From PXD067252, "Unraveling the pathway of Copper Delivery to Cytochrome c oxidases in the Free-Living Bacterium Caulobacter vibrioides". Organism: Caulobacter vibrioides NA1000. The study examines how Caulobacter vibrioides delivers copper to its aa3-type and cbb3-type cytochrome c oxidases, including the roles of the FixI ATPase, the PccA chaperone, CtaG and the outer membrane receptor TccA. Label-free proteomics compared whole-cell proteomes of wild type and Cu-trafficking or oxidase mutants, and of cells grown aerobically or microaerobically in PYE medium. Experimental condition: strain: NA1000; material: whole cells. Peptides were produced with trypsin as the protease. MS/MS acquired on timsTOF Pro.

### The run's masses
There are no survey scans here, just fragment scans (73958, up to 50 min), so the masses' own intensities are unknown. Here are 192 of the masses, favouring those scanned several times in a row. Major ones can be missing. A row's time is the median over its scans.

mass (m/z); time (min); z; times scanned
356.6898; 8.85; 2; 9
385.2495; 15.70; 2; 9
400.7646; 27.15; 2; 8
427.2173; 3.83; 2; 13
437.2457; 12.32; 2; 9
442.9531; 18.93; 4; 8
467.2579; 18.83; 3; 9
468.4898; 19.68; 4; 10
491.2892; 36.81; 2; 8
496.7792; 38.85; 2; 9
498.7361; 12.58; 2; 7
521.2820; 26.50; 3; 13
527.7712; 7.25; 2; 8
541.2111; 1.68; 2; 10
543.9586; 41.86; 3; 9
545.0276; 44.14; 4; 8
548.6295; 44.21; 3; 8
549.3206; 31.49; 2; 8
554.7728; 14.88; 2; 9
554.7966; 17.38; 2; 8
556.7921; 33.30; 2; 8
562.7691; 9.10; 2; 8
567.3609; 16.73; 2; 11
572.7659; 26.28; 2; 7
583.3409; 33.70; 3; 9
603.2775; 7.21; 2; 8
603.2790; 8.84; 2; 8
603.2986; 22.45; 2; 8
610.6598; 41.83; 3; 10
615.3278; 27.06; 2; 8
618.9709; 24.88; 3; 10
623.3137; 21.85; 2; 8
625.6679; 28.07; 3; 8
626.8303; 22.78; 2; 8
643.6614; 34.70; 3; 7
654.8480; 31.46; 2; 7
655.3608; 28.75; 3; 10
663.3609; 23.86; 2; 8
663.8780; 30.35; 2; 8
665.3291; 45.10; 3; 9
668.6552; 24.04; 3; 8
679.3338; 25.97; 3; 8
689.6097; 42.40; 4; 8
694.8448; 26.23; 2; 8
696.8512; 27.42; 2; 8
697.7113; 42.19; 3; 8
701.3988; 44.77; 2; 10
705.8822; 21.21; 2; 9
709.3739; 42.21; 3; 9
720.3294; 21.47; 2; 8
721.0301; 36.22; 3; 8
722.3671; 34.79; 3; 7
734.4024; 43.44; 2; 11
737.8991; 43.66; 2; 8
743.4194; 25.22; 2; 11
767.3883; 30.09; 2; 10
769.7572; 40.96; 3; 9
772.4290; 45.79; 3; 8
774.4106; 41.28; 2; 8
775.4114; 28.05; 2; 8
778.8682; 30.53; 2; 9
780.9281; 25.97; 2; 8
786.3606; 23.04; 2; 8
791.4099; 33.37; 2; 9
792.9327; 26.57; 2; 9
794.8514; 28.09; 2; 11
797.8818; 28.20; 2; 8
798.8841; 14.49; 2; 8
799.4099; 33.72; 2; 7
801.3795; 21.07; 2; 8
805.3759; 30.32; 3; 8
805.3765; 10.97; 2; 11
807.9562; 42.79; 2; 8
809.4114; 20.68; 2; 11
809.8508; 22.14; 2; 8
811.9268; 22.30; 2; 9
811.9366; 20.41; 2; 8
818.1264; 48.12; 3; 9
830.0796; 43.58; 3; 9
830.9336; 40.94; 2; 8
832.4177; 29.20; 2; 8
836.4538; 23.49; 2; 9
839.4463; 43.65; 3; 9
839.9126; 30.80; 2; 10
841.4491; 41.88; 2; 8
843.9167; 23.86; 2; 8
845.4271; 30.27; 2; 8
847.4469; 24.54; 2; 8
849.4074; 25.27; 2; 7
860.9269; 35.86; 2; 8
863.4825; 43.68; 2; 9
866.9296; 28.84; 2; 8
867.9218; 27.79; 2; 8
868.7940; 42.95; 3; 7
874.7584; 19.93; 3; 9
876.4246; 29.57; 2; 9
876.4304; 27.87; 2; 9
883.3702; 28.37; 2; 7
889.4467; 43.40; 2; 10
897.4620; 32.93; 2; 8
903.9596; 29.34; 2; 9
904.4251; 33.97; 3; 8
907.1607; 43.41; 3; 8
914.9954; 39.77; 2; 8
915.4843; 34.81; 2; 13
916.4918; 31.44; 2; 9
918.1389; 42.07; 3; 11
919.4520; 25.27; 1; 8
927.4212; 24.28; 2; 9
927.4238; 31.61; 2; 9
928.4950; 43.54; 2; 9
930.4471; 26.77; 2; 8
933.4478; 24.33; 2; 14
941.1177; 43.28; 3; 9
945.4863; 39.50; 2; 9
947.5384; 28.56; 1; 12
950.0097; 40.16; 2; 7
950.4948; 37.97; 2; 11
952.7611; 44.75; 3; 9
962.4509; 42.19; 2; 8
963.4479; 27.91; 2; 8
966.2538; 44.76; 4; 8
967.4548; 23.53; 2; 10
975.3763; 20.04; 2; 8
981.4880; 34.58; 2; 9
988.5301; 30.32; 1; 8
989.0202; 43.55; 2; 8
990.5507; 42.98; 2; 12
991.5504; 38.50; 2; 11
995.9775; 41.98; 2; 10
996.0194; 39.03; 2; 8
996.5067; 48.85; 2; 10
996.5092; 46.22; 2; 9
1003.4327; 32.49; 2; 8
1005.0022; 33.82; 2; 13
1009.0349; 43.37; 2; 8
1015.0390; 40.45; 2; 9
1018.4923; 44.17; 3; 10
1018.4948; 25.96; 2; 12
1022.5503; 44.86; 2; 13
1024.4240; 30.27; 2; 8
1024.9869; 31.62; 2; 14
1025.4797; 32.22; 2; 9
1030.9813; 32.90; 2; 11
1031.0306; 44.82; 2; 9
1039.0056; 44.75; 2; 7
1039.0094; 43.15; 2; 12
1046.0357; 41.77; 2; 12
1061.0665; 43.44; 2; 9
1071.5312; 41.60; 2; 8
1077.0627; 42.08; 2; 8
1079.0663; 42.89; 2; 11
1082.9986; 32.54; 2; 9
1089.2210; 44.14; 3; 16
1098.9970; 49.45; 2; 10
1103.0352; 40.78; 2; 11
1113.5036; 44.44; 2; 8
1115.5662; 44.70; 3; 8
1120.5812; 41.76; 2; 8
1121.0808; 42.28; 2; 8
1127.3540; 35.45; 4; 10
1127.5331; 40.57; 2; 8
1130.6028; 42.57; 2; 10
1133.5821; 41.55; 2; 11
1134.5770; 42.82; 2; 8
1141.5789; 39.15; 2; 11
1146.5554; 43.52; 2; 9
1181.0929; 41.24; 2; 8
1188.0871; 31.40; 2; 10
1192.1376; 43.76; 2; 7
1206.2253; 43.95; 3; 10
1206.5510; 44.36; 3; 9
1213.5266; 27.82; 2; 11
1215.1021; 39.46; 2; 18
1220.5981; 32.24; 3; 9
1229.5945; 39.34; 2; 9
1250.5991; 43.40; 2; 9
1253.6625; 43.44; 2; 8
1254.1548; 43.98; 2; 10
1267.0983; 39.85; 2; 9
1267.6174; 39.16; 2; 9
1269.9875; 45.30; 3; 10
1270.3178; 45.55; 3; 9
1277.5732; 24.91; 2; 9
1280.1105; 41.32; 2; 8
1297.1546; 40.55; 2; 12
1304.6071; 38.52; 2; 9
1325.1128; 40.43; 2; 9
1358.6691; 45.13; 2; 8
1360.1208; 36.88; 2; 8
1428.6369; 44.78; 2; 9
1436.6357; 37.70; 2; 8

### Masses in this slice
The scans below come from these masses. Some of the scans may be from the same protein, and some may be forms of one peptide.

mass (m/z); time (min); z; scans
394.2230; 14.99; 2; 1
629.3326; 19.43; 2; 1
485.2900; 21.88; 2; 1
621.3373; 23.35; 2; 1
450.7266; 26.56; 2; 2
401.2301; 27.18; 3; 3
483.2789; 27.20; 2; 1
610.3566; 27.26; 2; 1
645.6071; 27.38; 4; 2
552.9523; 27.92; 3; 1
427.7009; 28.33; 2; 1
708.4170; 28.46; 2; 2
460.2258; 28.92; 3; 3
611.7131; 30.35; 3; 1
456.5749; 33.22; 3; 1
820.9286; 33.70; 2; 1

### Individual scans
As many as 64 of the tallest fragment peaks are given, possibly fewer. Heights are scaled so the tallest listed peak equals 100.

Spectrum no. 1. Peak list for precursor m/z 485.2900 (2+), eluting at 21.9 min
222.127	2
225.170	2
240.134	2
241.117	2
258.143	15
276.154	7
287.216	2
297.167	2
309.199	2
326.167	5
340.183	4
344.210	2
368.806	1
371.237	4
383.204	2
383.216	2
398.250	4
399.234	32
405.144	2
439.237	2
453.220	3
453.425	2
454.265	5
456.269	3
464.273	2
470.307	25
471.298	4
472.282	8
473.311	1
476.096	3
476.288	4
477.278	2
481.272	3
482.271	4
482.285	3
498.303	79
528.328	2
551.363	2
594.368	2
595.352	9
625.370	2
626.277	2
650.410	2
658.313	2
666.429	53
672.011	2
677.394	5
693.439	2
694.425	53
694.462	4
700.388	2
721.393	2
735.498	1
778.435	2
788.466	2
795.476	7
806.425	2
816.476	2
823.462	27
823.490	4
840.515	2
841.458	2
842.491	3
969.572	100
Peptide: RIEVPVEK (99%)
Protein: Articulin (CCNA_00711, A0A0H3C5D9)
Fragment assignments: y2 = 276.154, y4 = 472.282, y6 = 700.388, b3 = 399.234, b4 = 498.303, b5 = 595.352, b6 = 694.425, b7 = 823.462, y2-H2O = 258.143, y4-H2O = 454.265, y7-H2O = 795.476, b4-NH3 = 481.272, b6-NH3 = 677.394, b7-NH3 = 806.425, a3 = 371.237, a4 = 470.307, a6 = 666.429, precursor-H2O 2+ = 476.288, precursor = 969.572

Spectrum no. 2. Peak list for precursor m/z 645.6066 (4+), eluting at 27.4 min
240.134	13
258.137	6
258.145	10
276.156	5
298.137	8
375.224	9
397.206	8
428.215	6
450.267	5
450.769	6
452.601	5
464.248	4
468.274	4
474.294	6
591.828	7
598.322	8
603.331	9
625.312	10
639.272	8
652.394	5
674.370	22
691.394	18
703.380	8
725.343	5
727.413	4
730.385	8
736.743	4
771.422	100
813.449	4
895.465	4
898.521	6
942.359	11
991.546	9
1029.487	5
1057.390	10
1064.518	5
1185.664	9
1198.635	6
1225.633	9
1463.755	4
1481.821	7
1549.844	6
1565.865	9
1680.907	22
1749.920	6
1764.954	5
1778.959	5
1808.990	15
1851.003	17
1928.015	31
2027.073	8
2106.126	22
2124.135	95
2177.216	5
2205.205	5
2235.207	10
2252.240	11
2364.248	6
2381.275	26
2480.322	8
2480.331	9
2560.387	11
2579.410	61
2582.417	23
Peptide: VVEKPVYVDRPVPSDKPAEVVEK (99%)
Protein: Articulin (CCNA_00711, A0A0H3C5D9)
Fragment assignments: y2 = 276.156, y3 = 375.224, y4 = 474.294, y5 = 603.331, y6 = 674.370, y7 = 771.422, y8 2+ = 450.267, y11 = 1198.635, y16 = 1764.954, y17 = 1928.015, y18 = 2027.073, y19 = 2124.135, y20 = 2252.240, y21 = 2381.275, y22 = 2480.331, b6 = 652.394, b10 = 1185.664, b12 2+ = 691.394, b14 = 1565.865, b15 = 1680.907, b16 = 1808.990, b19 = 2106.126, b20 = 2205.205, y2-H2O = 258.145, y20-NH3 = 2235.207, y21-NH3 = 2364.248, precursor = 2579.410, internal PAEV = 397.206, internal PSDK = 428.215, internal PVYVDR = 730.385, y8 2+ isotope = 450.769

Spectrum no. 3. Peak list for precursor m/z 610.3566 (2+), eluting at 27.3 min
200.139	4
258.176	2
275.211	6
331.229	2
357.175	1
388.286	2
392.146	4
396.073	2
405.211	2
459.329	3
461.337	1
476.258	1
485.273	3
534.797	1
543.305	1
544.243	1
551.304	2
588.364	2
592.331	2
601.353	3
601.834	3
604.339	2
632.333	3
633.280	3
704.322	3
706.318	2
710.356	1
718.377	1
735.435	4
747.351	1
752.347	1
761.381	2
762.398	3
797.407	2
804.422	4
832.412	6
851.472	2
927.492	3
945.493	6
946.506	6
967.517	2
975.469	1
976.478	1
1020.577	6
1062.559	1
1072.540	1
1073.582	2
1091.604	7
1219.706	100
Peptide: KAGLDFEALKK (99%)
Protein: M28-family zinc peptidase (CCNA_03205, A0A0H3CE84)
Fragment assignments: y2 = 275.211, y3 = 388.286, y4 = 459.329, y5 = 588.364, y6 = 735.435, y9 = 1020.577, y10 = 1091.604, b2 = 200.139, b5 = 485.273, b6 = 632.333, b7 = 761.381, b8 = 832.412, b9 = 945.493, b10 = 1073.582, y2-NH3 = 258.176, y8-NH3 = 946.506, b9-H2O = 927.492, a6 = 604.339, a8 = 804.422, precursor-H2O 2+ = 601.353, precursor-NH3 2+ = 601.834, internal AGLD = 357.175, internal DFE = 392.146

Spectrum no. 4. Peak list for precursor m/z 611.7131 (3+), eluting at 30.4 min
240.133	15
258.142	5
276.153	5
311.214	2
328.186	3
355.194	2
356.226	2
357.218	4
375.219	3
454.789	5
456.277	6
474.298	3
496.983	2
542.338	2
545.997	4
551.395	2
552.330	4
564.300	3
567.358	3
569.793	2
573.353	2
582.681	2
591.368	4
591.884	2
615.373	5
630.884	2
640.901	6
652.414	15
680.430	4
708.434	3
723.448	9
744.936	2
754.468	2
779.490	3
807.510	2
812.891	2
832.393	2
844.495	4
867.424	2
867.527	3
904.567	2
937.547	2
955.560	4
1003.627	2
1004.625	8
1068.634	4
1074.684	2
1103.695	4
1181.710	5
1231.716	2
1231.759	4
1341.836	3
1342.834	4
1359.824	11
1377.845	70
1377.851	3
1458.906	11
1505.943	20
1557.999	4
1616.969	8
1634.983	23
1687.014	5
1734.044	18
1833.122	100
Peptide: VVEKPVIIERPVVVEK (99%)
Protein: Articulin (CCNA_00711, A0A0H3C5D9)
Fragment assignments: y2 = 276.153, y3 = 375.219, y4 = 474.298, y5 = 573.353, y8 = 955.560, y9 = 1068.634, y10 = 1181.710, y10 2+ = 591.368, y11 2+ = 640.901, y12 = 1377.845, y13 = 1505.943, y14 = 1634.983, y15 = 1734.044, y15 2+ = 867.527, b3 = 328.186, b4 = 456.277, b6 = 652.414, b11 2+ = 630.884, b12 = 1359.824, b12 2+ = 680.430, b13 = 1458.906, b14 = 1557.999, b14 2+ = 779.490, b15 = 1687.014, y2-H2O = 258.142, y3-H2O = 357.218, y8-H2O = 937.547, y14-H2O = 1616.969, b12-H2O = 1341.836, b12-NH3 = 1342.834, precursor = 1833.122, internal PVIIER = 708.434

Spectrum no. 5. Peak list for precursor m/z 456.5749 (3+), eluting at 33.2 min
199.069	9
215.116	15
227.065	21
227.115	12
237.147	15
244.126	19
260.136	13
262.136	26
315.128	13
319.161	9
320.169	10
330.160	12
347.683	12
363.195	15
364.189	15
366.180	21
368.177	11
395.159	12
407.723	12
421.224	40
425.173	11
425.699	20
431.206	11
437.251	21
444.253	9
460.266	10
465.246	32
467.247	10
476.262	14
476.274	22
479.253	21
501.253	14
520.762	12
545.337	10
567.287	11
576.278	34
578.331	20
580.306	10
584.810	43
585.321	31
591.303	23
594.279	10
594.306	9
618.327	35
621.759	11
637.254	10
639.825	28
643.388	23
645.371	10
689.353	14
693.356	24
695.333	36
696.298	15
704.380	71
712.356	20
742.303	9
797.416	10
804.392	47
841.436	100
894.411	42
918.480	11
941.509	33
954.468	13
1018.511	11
Peptide: AQDIVHIDLTDK (99%)
Protein: Ribosomal silencing factor RsfS (rsfS, A0A0H3CCI2)
Fragment assignments: y2 = 262.136, y4 = 476.274, y5 = 591.303, y6 = 704.380, y7 = 841.436, y7 2+ = 421.224, y10 2+ = 584.810, b3 = 315.128, y2-H2O = 244.126, internal DIVH = 465.246

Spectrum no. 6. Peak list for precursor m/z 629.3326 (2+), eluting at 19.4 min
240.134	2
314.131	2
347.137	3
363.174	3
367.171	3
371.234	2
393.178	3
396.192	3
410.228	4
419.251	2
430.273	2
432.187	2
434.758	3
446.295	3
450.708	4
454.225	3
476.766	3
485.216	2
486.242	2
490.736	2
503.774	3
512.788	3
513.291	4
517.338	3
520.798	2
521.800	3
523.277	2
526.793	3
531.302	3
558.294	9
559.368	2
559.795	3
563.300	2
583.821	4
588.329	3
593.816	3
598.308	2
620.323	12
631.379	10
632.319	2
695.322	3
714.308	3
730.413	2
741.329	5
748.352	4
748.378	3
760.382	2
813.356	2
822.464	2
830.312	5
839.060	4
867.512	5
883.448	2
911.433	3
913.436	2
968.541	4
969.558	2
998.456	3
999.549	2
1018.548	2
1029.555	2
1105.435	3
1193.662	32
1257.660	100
Peptide: AAM(ox)THVNAVSIK (99%)
Protein: M28-family zinc peptidase (CCNA_03205, A0A0H3CE84)
Fragment assignments: y4 = 446.295, y5 = 517.338, y6 = 631.379, y8 = 867.512, y9 = 968.541, y10 2+ = 558.294, y11 2+ = 593.816, b7 = 741.329, b9 = 911.433, b10 = 998.456, b10-H2O 2+ = 490.736, precursor-H2O 2+ = 620.323, precursor = 1257.660

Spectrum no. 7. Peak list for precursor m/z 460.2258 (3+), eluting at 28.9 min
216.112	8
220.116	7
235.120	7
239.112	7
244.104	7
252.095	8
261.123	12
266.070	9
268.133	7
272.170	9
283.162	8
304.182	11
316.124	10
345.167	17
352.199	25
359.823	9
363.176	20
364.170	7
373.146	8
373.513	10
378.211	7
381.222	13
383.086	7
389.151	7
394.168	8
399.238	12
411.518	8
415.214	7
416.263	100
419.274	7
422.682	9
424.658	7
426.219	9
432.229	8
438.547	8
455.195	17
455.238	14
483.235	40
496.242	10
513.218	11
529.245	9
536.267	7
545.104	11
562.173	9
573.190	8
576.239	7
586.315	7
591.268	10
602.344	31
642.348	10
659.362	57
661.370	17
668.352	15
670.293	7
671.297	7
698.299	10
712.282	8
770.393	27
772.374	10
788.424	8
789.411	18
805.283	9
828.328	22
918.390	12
Peptide: QHPPMEGWIQR (99%)
Protein: M28-family zinc peptidase (CCNA_03205, A0A0H3CE84)
Fragment assignments: y3 = 416.263, y4 = 602.344, y5 = 659.362, b3 = 363.176, b5 = 591.268, y3-NH3 = 399.238, y5-NH3 = 642.348, y6-H2O = 770.393, b3-H2O = 345.167, internal PPME = 455.195, internal PPMEGW = 698.299

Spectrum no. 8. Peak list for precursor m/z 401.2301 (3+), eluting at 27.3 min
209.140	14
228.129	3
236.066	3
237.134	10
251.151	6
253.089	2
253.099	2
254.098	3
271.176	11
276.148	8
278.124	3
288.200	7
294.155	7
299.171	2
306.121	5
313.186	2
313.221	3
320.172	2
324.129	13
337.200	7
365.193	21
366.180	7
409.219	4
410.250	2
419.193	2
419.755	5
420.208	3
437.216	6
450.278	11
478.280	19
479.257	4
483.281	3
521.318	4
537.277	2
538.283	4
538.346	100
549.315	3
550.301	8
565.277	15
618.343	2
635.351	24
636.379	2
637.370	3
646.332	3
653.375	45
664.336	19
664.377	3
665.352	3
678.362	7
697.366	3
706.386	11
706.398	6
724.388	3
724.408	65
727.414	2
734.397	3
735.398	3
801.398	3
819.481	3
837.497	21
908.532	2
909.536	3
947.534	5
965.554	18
Peptide: HVGALADHILR (99%)
Protein: Ribosomal silencing factor RsfS (rsfS, A0A0H3CCI2)
Fragment assignments: y2 = 288.200, y4 = 538.346, y5 = 653.375, y6 = 724.408, y7 = 837.497, y8 = 908.532, y9 = 965.554, y9 2+ = 483.281, b2 = 237.134, b3 = 294.155, b4 = 365.193, b5 = 478.280, b6 = 549.315, b7 = 664.336, b8 = 801.398, y2-NH3 = 271.176, y4-NH3 = 521.318, y5-H2O = 635.351, y6-H2O = 706.398, y7-H2O = 819.481, y7-H2O 2+ = 410.250, y9-H2O = 947.534, b3-H2O = 276.148, b7-H2O = 646.332, a2 = 209.140, a4 = 337.200, internal HI = 251.151, internal GALA = 313.186, internal ADH = 324.129, internal DHI = 366.180, internal LADH = 437.216

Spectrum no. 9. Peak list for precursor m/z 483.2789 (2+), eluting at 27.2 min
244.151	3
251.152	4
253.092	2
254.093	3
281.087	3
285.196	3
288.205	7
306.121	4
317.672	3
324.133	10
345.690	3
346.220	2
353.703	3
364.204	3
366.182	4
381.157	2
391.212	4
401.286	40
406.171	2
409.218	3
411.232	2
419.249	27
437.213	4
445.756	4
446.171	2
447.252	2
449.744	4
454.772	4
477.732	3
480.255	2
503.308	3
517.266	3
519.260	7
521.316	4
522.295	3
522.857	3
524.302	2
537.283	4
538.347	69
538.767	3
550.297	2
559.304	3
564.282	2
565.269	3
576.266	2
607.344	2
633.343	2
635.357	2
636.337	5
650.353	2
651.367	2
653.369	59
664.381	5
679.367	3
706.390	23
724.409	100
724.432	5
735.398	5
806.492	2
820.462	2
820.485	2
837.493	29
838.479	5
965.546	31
Compared with scan 8, this peptide measures about 236.13 Da lighter. Recurring here: that scan's y2, y4, y5, y6 and y7. Moved by the same mass: scan 8's b8 to 565.269 (b6 here).
Peptide: GALADHILR (99%)
Protein: Ribosomal silencing factor RsfS (rsfS, A0A0H3CCI2)
Fragment assignments: y2 = 288.205, y3 = 401.286, y4 = 538.347, y5 = 653.369, y6 = 724.409, y7 = 837.493, y7 2+ = 419.249, y8 2+ = 454.772, b6 = 565.269, y4-NH3 = 521.316, y5-H2O = 635.357, y5-NH3 = 636.337, y6-H2O = 706.390, y6-H2O 2+ = 353.703, y7-NH3 = 820.462, y8-H2O 2+ = 445.756, precursor = 965.546, internal HI = 251.152, internal DH = 253.092, internal ADH = 324.133, internal LADH = 437.213

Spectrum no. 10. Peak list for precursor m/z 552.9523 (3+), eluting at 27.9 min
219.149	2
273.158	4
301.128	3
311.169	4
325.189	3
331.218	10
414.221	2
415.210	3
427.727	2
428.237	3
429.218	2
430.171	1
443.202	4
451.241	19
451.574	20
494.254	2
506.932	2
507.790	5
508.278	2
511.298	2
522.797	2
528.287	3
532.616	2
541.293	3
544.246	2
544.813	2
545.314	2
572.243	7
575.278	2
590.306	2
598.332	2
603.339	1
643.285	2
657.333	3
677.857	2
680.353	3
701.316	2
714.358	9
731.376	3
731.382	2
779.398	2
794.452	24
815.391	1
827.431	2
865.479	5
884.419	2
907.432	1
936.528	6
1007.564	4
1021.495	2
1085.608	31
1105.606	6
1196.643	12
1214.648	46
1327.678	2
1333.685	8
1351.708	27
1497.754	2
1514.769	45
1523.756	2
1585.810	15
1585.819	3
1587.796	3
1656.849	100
Peptide: AAYHEAGLLGEVDRR (99%)
Protein: tRNA-dihydrouridine(20/20a) synthase (dusA, A0A0H3C7X0)
Fragment assignments: y2 = 331.218, y4 = 545.314, y4 2+ = 273.158, y6 = 731.382, y9 2+ = 507.790, y10 = 1085.608, y11 = 1214.648, y12 = 1351.708, y12 3+ = 451.241, y13 = 1514.769, y14 = 1585.810, b4 = 443.202, b5 = 572.243, b6 = 643.285, y3-H2O = 428.237, y3-NH3 = 429.218, y4-NH3 = 528.287, y5-NH3 = 657.333, y6-NH3 = 714.358, y7-NH3 = 827.431, y7-NH3 2+ = 414.221, y11-H2O = 1196.643, y12-H2O = 1333.685, y13-NH3 = 1497.754, a4 = 415.210, precursor = 1656.849, internal YH = 301.128, internal YHE = 430.171, y12 3+ isotope = 451.574

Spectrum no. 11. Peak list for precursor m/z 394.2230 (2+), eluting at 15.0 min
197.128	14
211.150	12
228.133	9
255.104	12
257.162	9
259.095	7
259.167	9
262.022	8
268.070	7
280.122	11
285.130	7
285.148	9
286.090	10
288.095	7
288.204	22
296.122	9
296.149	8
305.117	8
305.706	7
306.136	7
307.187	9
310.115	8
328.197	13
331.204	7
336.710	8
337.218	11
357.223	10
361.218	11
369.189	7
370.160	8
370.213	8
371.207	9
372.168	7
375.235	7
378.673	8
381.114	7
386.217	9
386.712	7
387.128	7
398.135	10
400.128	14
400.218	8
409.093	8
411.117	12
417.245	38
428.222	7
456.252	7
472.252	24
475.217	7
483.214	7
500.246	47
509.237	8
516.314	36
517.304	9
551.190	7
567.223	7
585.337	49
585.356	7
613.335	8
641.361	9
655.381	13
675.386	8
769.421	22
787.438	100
Peptide: unknown

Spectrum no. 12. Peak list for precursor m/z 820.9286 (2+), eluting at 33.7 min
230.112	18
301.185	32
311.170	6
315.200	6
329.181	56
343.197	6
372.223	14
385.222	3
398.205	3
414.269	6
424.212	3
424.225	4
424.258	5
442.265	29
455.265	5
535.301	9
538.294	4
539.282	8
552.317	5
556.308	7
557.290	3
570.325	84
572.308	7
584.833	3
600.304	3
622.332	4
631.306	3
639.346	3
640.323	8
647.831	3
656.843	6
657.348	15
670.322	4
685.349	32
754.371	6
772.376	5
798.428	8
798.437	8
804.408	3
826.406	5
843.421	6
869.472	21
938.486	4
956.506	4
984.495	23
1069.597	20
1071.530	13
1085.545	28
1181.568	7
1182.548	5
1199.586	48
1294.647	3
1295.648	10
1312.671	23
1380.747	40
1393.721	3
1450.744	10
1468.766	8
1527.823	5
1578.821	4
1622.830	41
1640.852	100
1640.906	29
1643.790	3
Peptide: TAGVINTDALDPTGPAK (99%)
Protein: M28-family zinc peptidase (CCNA_03205, A0A0H3CE84)
Fragment assignments: y3 = 315.200, y4 = 372.223, y6 = 570.325, y7 = 685.349, y8 = 798.437, y9 = 869.472, y10 = 984.495, y11 = 1085.545, y12 = 1199.586, y12 2+ = 600.304, y13 = 1312.671, y13 2+ = 656.843, y15 = 1468.766, b3 = 230.112, b4 = 329.181, b5 = 442.265, b6 = 556.308, b7 = 657.348, b8 = 772.376, b9 = 843.421, b10 = 956.506, b11 = 1071.530, y5-H2O = 455.265, y6-H2O = 552.317, y12-H2O = 1181.568, y12-NH3 = 1182.548, y13-H2O = 1294.647, y13-NH3 = 1295.648, y13-H2O 2+ = 647.831, y14-H2O = 1393.721, y15-H2O = 1450.744, b4-H2O = 311.170, b5-H2O = 424.258, b6-H2O = 538.294, b6-NH3 = 539.282, b7-H2O = 639.346, b7-NH3 = 640.323, b8-H2O = 754.371, b10-H2O = 938.486, a4 = 301.185, a5 = 414.269, precursor = 1640.852

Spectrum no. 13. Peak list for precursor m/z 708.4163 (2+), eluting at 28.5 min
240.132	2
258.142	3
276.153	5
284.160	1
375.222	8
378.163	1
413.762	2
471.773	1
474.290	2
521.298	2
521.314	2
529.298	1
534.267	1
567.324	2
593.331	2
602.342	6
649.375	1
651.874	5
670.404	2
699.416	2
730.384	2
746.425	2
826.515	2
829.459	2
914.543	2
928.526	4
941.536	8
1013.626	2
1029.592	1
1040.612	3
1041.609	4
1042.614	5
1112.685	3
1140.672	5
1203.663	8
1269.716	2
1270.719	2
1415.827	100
Peptide: IVYVDRPVVVEK (99%)
Protein: Articulin (CCNA_00711, A0A0H3C5D9)
Fragment assignments: y2 = 276.153, y3 = 375.222, y4 = 474.290, y6 = 670.404, y7 = 826.515, y7 2+ = 413.762, y8 = 941.536, y9 = 1040.612, y10 = 1203.663, y10 2+ = 602.342, y11 2+ = 651.874, b6 = 746.425, b8 2+ = 471.773, b9 = 1041.609, b9 2+ = 521.314, b10 = 1140.672, b11 = 1269.716, y2-H2O = 258.142, y10-H2O 2+ = 593.331, a10 = 1112.685, precursor-H2O 2+ = 699.416, precursor = 1415.827, internal YVD = 378.163, internal YVDR = 534.267, b9 isotope = 1042.614, b11 isotope = 1270.719

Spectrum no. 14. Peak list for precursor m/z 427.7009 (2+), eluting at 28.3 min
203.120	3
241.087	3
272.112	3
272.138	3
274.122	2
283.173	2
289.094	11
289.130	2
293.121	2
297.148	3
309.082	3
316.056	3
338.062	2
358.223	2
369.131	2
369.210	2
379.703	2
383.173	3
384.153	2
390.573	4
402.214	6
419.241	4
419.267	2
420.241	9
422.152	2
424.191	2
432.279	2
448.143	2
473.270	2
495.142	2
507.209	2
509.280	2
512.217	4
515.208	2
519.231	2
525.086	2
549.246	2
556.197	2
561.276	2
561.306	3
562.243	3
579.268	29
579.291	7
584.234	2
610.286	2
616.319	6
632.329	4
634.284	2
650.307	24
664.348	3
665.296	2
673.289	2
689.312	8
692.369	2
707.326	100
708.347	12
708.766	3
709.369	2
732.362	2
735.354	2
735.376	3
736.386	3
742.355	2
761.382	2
Peptide: FGAC(cam)LMR (90%)
Protein: tRNA-dihydrouridine(20/20a) synthase (dusA, A0A0H3C7X0)
Fragment assignments: y3 = 419.241, y4 = 579.268, y5 = 650.307, y6 = 707.326, b5 = 549.246, y2-NH3 = 289.130, y3-NH3 = 402.214, y4-NH3 = 562.243, internal C(cam)L = 274.122, internal GAC(cam) = 289.094

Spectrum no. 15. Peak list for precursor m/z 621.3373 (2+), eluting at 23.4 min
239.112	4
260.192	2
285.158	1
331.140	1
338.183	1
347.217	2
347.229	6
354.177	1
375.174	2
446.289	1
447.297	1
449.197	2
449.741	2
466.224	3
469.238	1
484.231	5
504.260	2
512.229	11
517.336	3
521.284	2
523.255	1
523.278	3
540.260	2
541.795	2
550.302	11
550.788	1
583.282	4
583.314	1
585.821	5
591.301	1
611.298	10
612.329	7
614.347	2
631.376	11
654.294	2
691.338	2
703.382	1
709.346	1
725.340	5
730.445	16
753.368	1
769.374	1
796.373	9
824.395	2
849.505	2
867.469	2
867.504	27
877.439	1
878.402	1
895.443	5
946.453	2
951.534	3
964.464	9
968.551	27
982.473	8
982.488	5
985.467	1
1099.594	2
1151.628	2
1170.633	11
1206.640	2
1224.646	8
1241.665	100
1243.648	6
Against scan 6, the neutral mass is about 15.99 Da lighter. The peaks in common include that scan's y5, y6, y8 and y9. Shifted by that mass, divided by the ion's charge: that scan's b7 to 725.340, b9 to 895.443, b10 to 982.473, y10 2+ to 550.302, y11 2+ to 585.821.
Peptide: AAMTHVNAVSIK (99%)
Protein: M28-family zinc peptidase (CCNA_03205, A0A0H3CE84)
Fragment assignments: y3 = 347.229, y5 = 517.336, y6 = 631.376, y7 = 730.445, y8 = 867.504, y9 = 968.551, y10 = 1099.594, y10 2+ = 550.302, y11 = 1170.633, y11 2+ = 585.821, b4 = 375.174, b5 = 512.229, b6 = 611.298, b7 = 725.340, b8 = 796.373, b9 = 895.443, b10 = 982.473, y6-NH3 = 614.347, y8-H2O = 849.505, y9-NH3 = 951.534, b9-H2O = 877.439, b10-H2O = 964.464, a5 = 484.231, precursor-H2O 2+ = 612.329, precursor = 1241.665, internal TH = 239.112, internal VNA = 285.158, internal THV = 338.183

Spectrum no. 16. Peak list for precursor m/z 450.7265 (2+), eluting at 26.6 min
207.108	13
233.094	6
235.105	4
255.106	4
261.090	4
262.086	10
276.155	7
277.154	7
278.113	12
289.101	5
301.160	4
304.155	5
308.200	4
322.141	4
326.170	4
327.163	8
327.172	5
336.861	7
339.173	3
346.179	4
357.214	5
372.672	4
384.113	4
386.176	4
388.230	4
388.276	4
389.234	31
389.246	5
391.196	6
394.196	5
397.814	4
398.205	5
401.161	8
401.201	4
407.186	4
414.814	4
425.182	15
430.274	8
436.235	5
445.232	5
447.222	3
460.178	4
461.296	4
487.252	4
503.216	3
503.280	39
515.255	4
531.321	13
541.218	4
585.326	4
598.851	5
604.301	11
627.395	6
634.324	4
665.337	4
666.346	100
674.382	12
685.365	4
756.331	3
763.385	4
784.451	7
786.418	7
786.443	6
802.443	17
Peptide: SFYNIEK (90%)
Protein: Ribosomal silencing factor RsfS (rsfS, A0A0H3CCI2)
Fragment assignments: y2 = 276.155, y3 = 389.234, y4 = 503.280, y5 = 666.346, b2 = 235.105, y6-H2O 2+ = 398.205, internal YNI = 391.196, internal FYN = 425.182

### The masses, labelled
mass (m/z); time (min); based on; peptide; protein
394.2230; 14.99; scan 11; no label; -
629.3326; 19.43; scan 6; AAM(ox)THVNAVSIK; M28-family zinc peptidase (A0A0H3CE84)
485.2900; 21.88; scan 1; RIEVPVEK; Articulin (A0A0H3C5D9)
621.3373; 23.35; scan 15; AAMTHVNAVSIK; M28-family zinc peptidase (A0A0H3CE84)
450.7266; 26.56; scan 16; SFYNIEK; rsfS
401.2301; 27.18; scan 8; HVGALADHILR; rsfS
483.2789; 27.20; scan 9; GALADHILR; rsfS
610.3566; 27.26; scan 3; KAGLDFEALKK; M28-family zinc peptidase (A0A0H3CE84)
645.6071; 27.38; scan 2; VVEKPVYVDRPVPSDKPAEVVEK; Articulin (A0A0H3C5D9)
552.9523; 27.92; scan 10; AAYHEAGLLGEVDRR; dusA
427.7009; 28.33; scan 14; FGAC(cam)LMR; dusA
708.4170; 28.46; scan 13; IVYVDRPVVVEK; Articulin (A0A0H3C5D9)
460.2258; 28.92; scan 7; QHPPMEGWIQR; M28-family zinc peptidase (A0A0H3CE84)
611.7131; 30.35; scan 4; VVEKPVIIERPVVVEK; Articulin (A0A0H3C5D9)
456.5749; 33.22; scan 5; AQDIVHIDLTDK; rsfS
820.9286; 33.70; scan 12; TAGVINTDALDPTGPAK; M28-family zinc peptidase (A0A0H3CE84)

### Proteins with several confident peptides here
- Scans 1, 2, 4 and 13: 4 peptides of Articulin (CCNA_00711, A0A0H3C5D9). These scans cover residues 51-62, 79-102 and 167-189 of its 366 residues.
- Scans 3, 6, 7, 12 and 15: 4 peptides of M28-family zinc peptidase (CCNA_03205, A0A0H3CE84). These scans cover residues 119-130, 238-248, 257-267 and 395-411 of its 550 residues.
- Scans 5, 8, 9 and 16: 4 peptides of Ribosomal silencing factor RsfS (rsfS, A0A0H3CCI2). These scans cover residues 47-58, 75-85 and 124-130 of its 143 residues.
- Scans 10 and 14: 2 peptides of tRNA-dihydrouridine(20/20a) synthase (dusA, A0A0H3C7X0). These scans cover residues 109-115 and 235-249 of its 341 residues.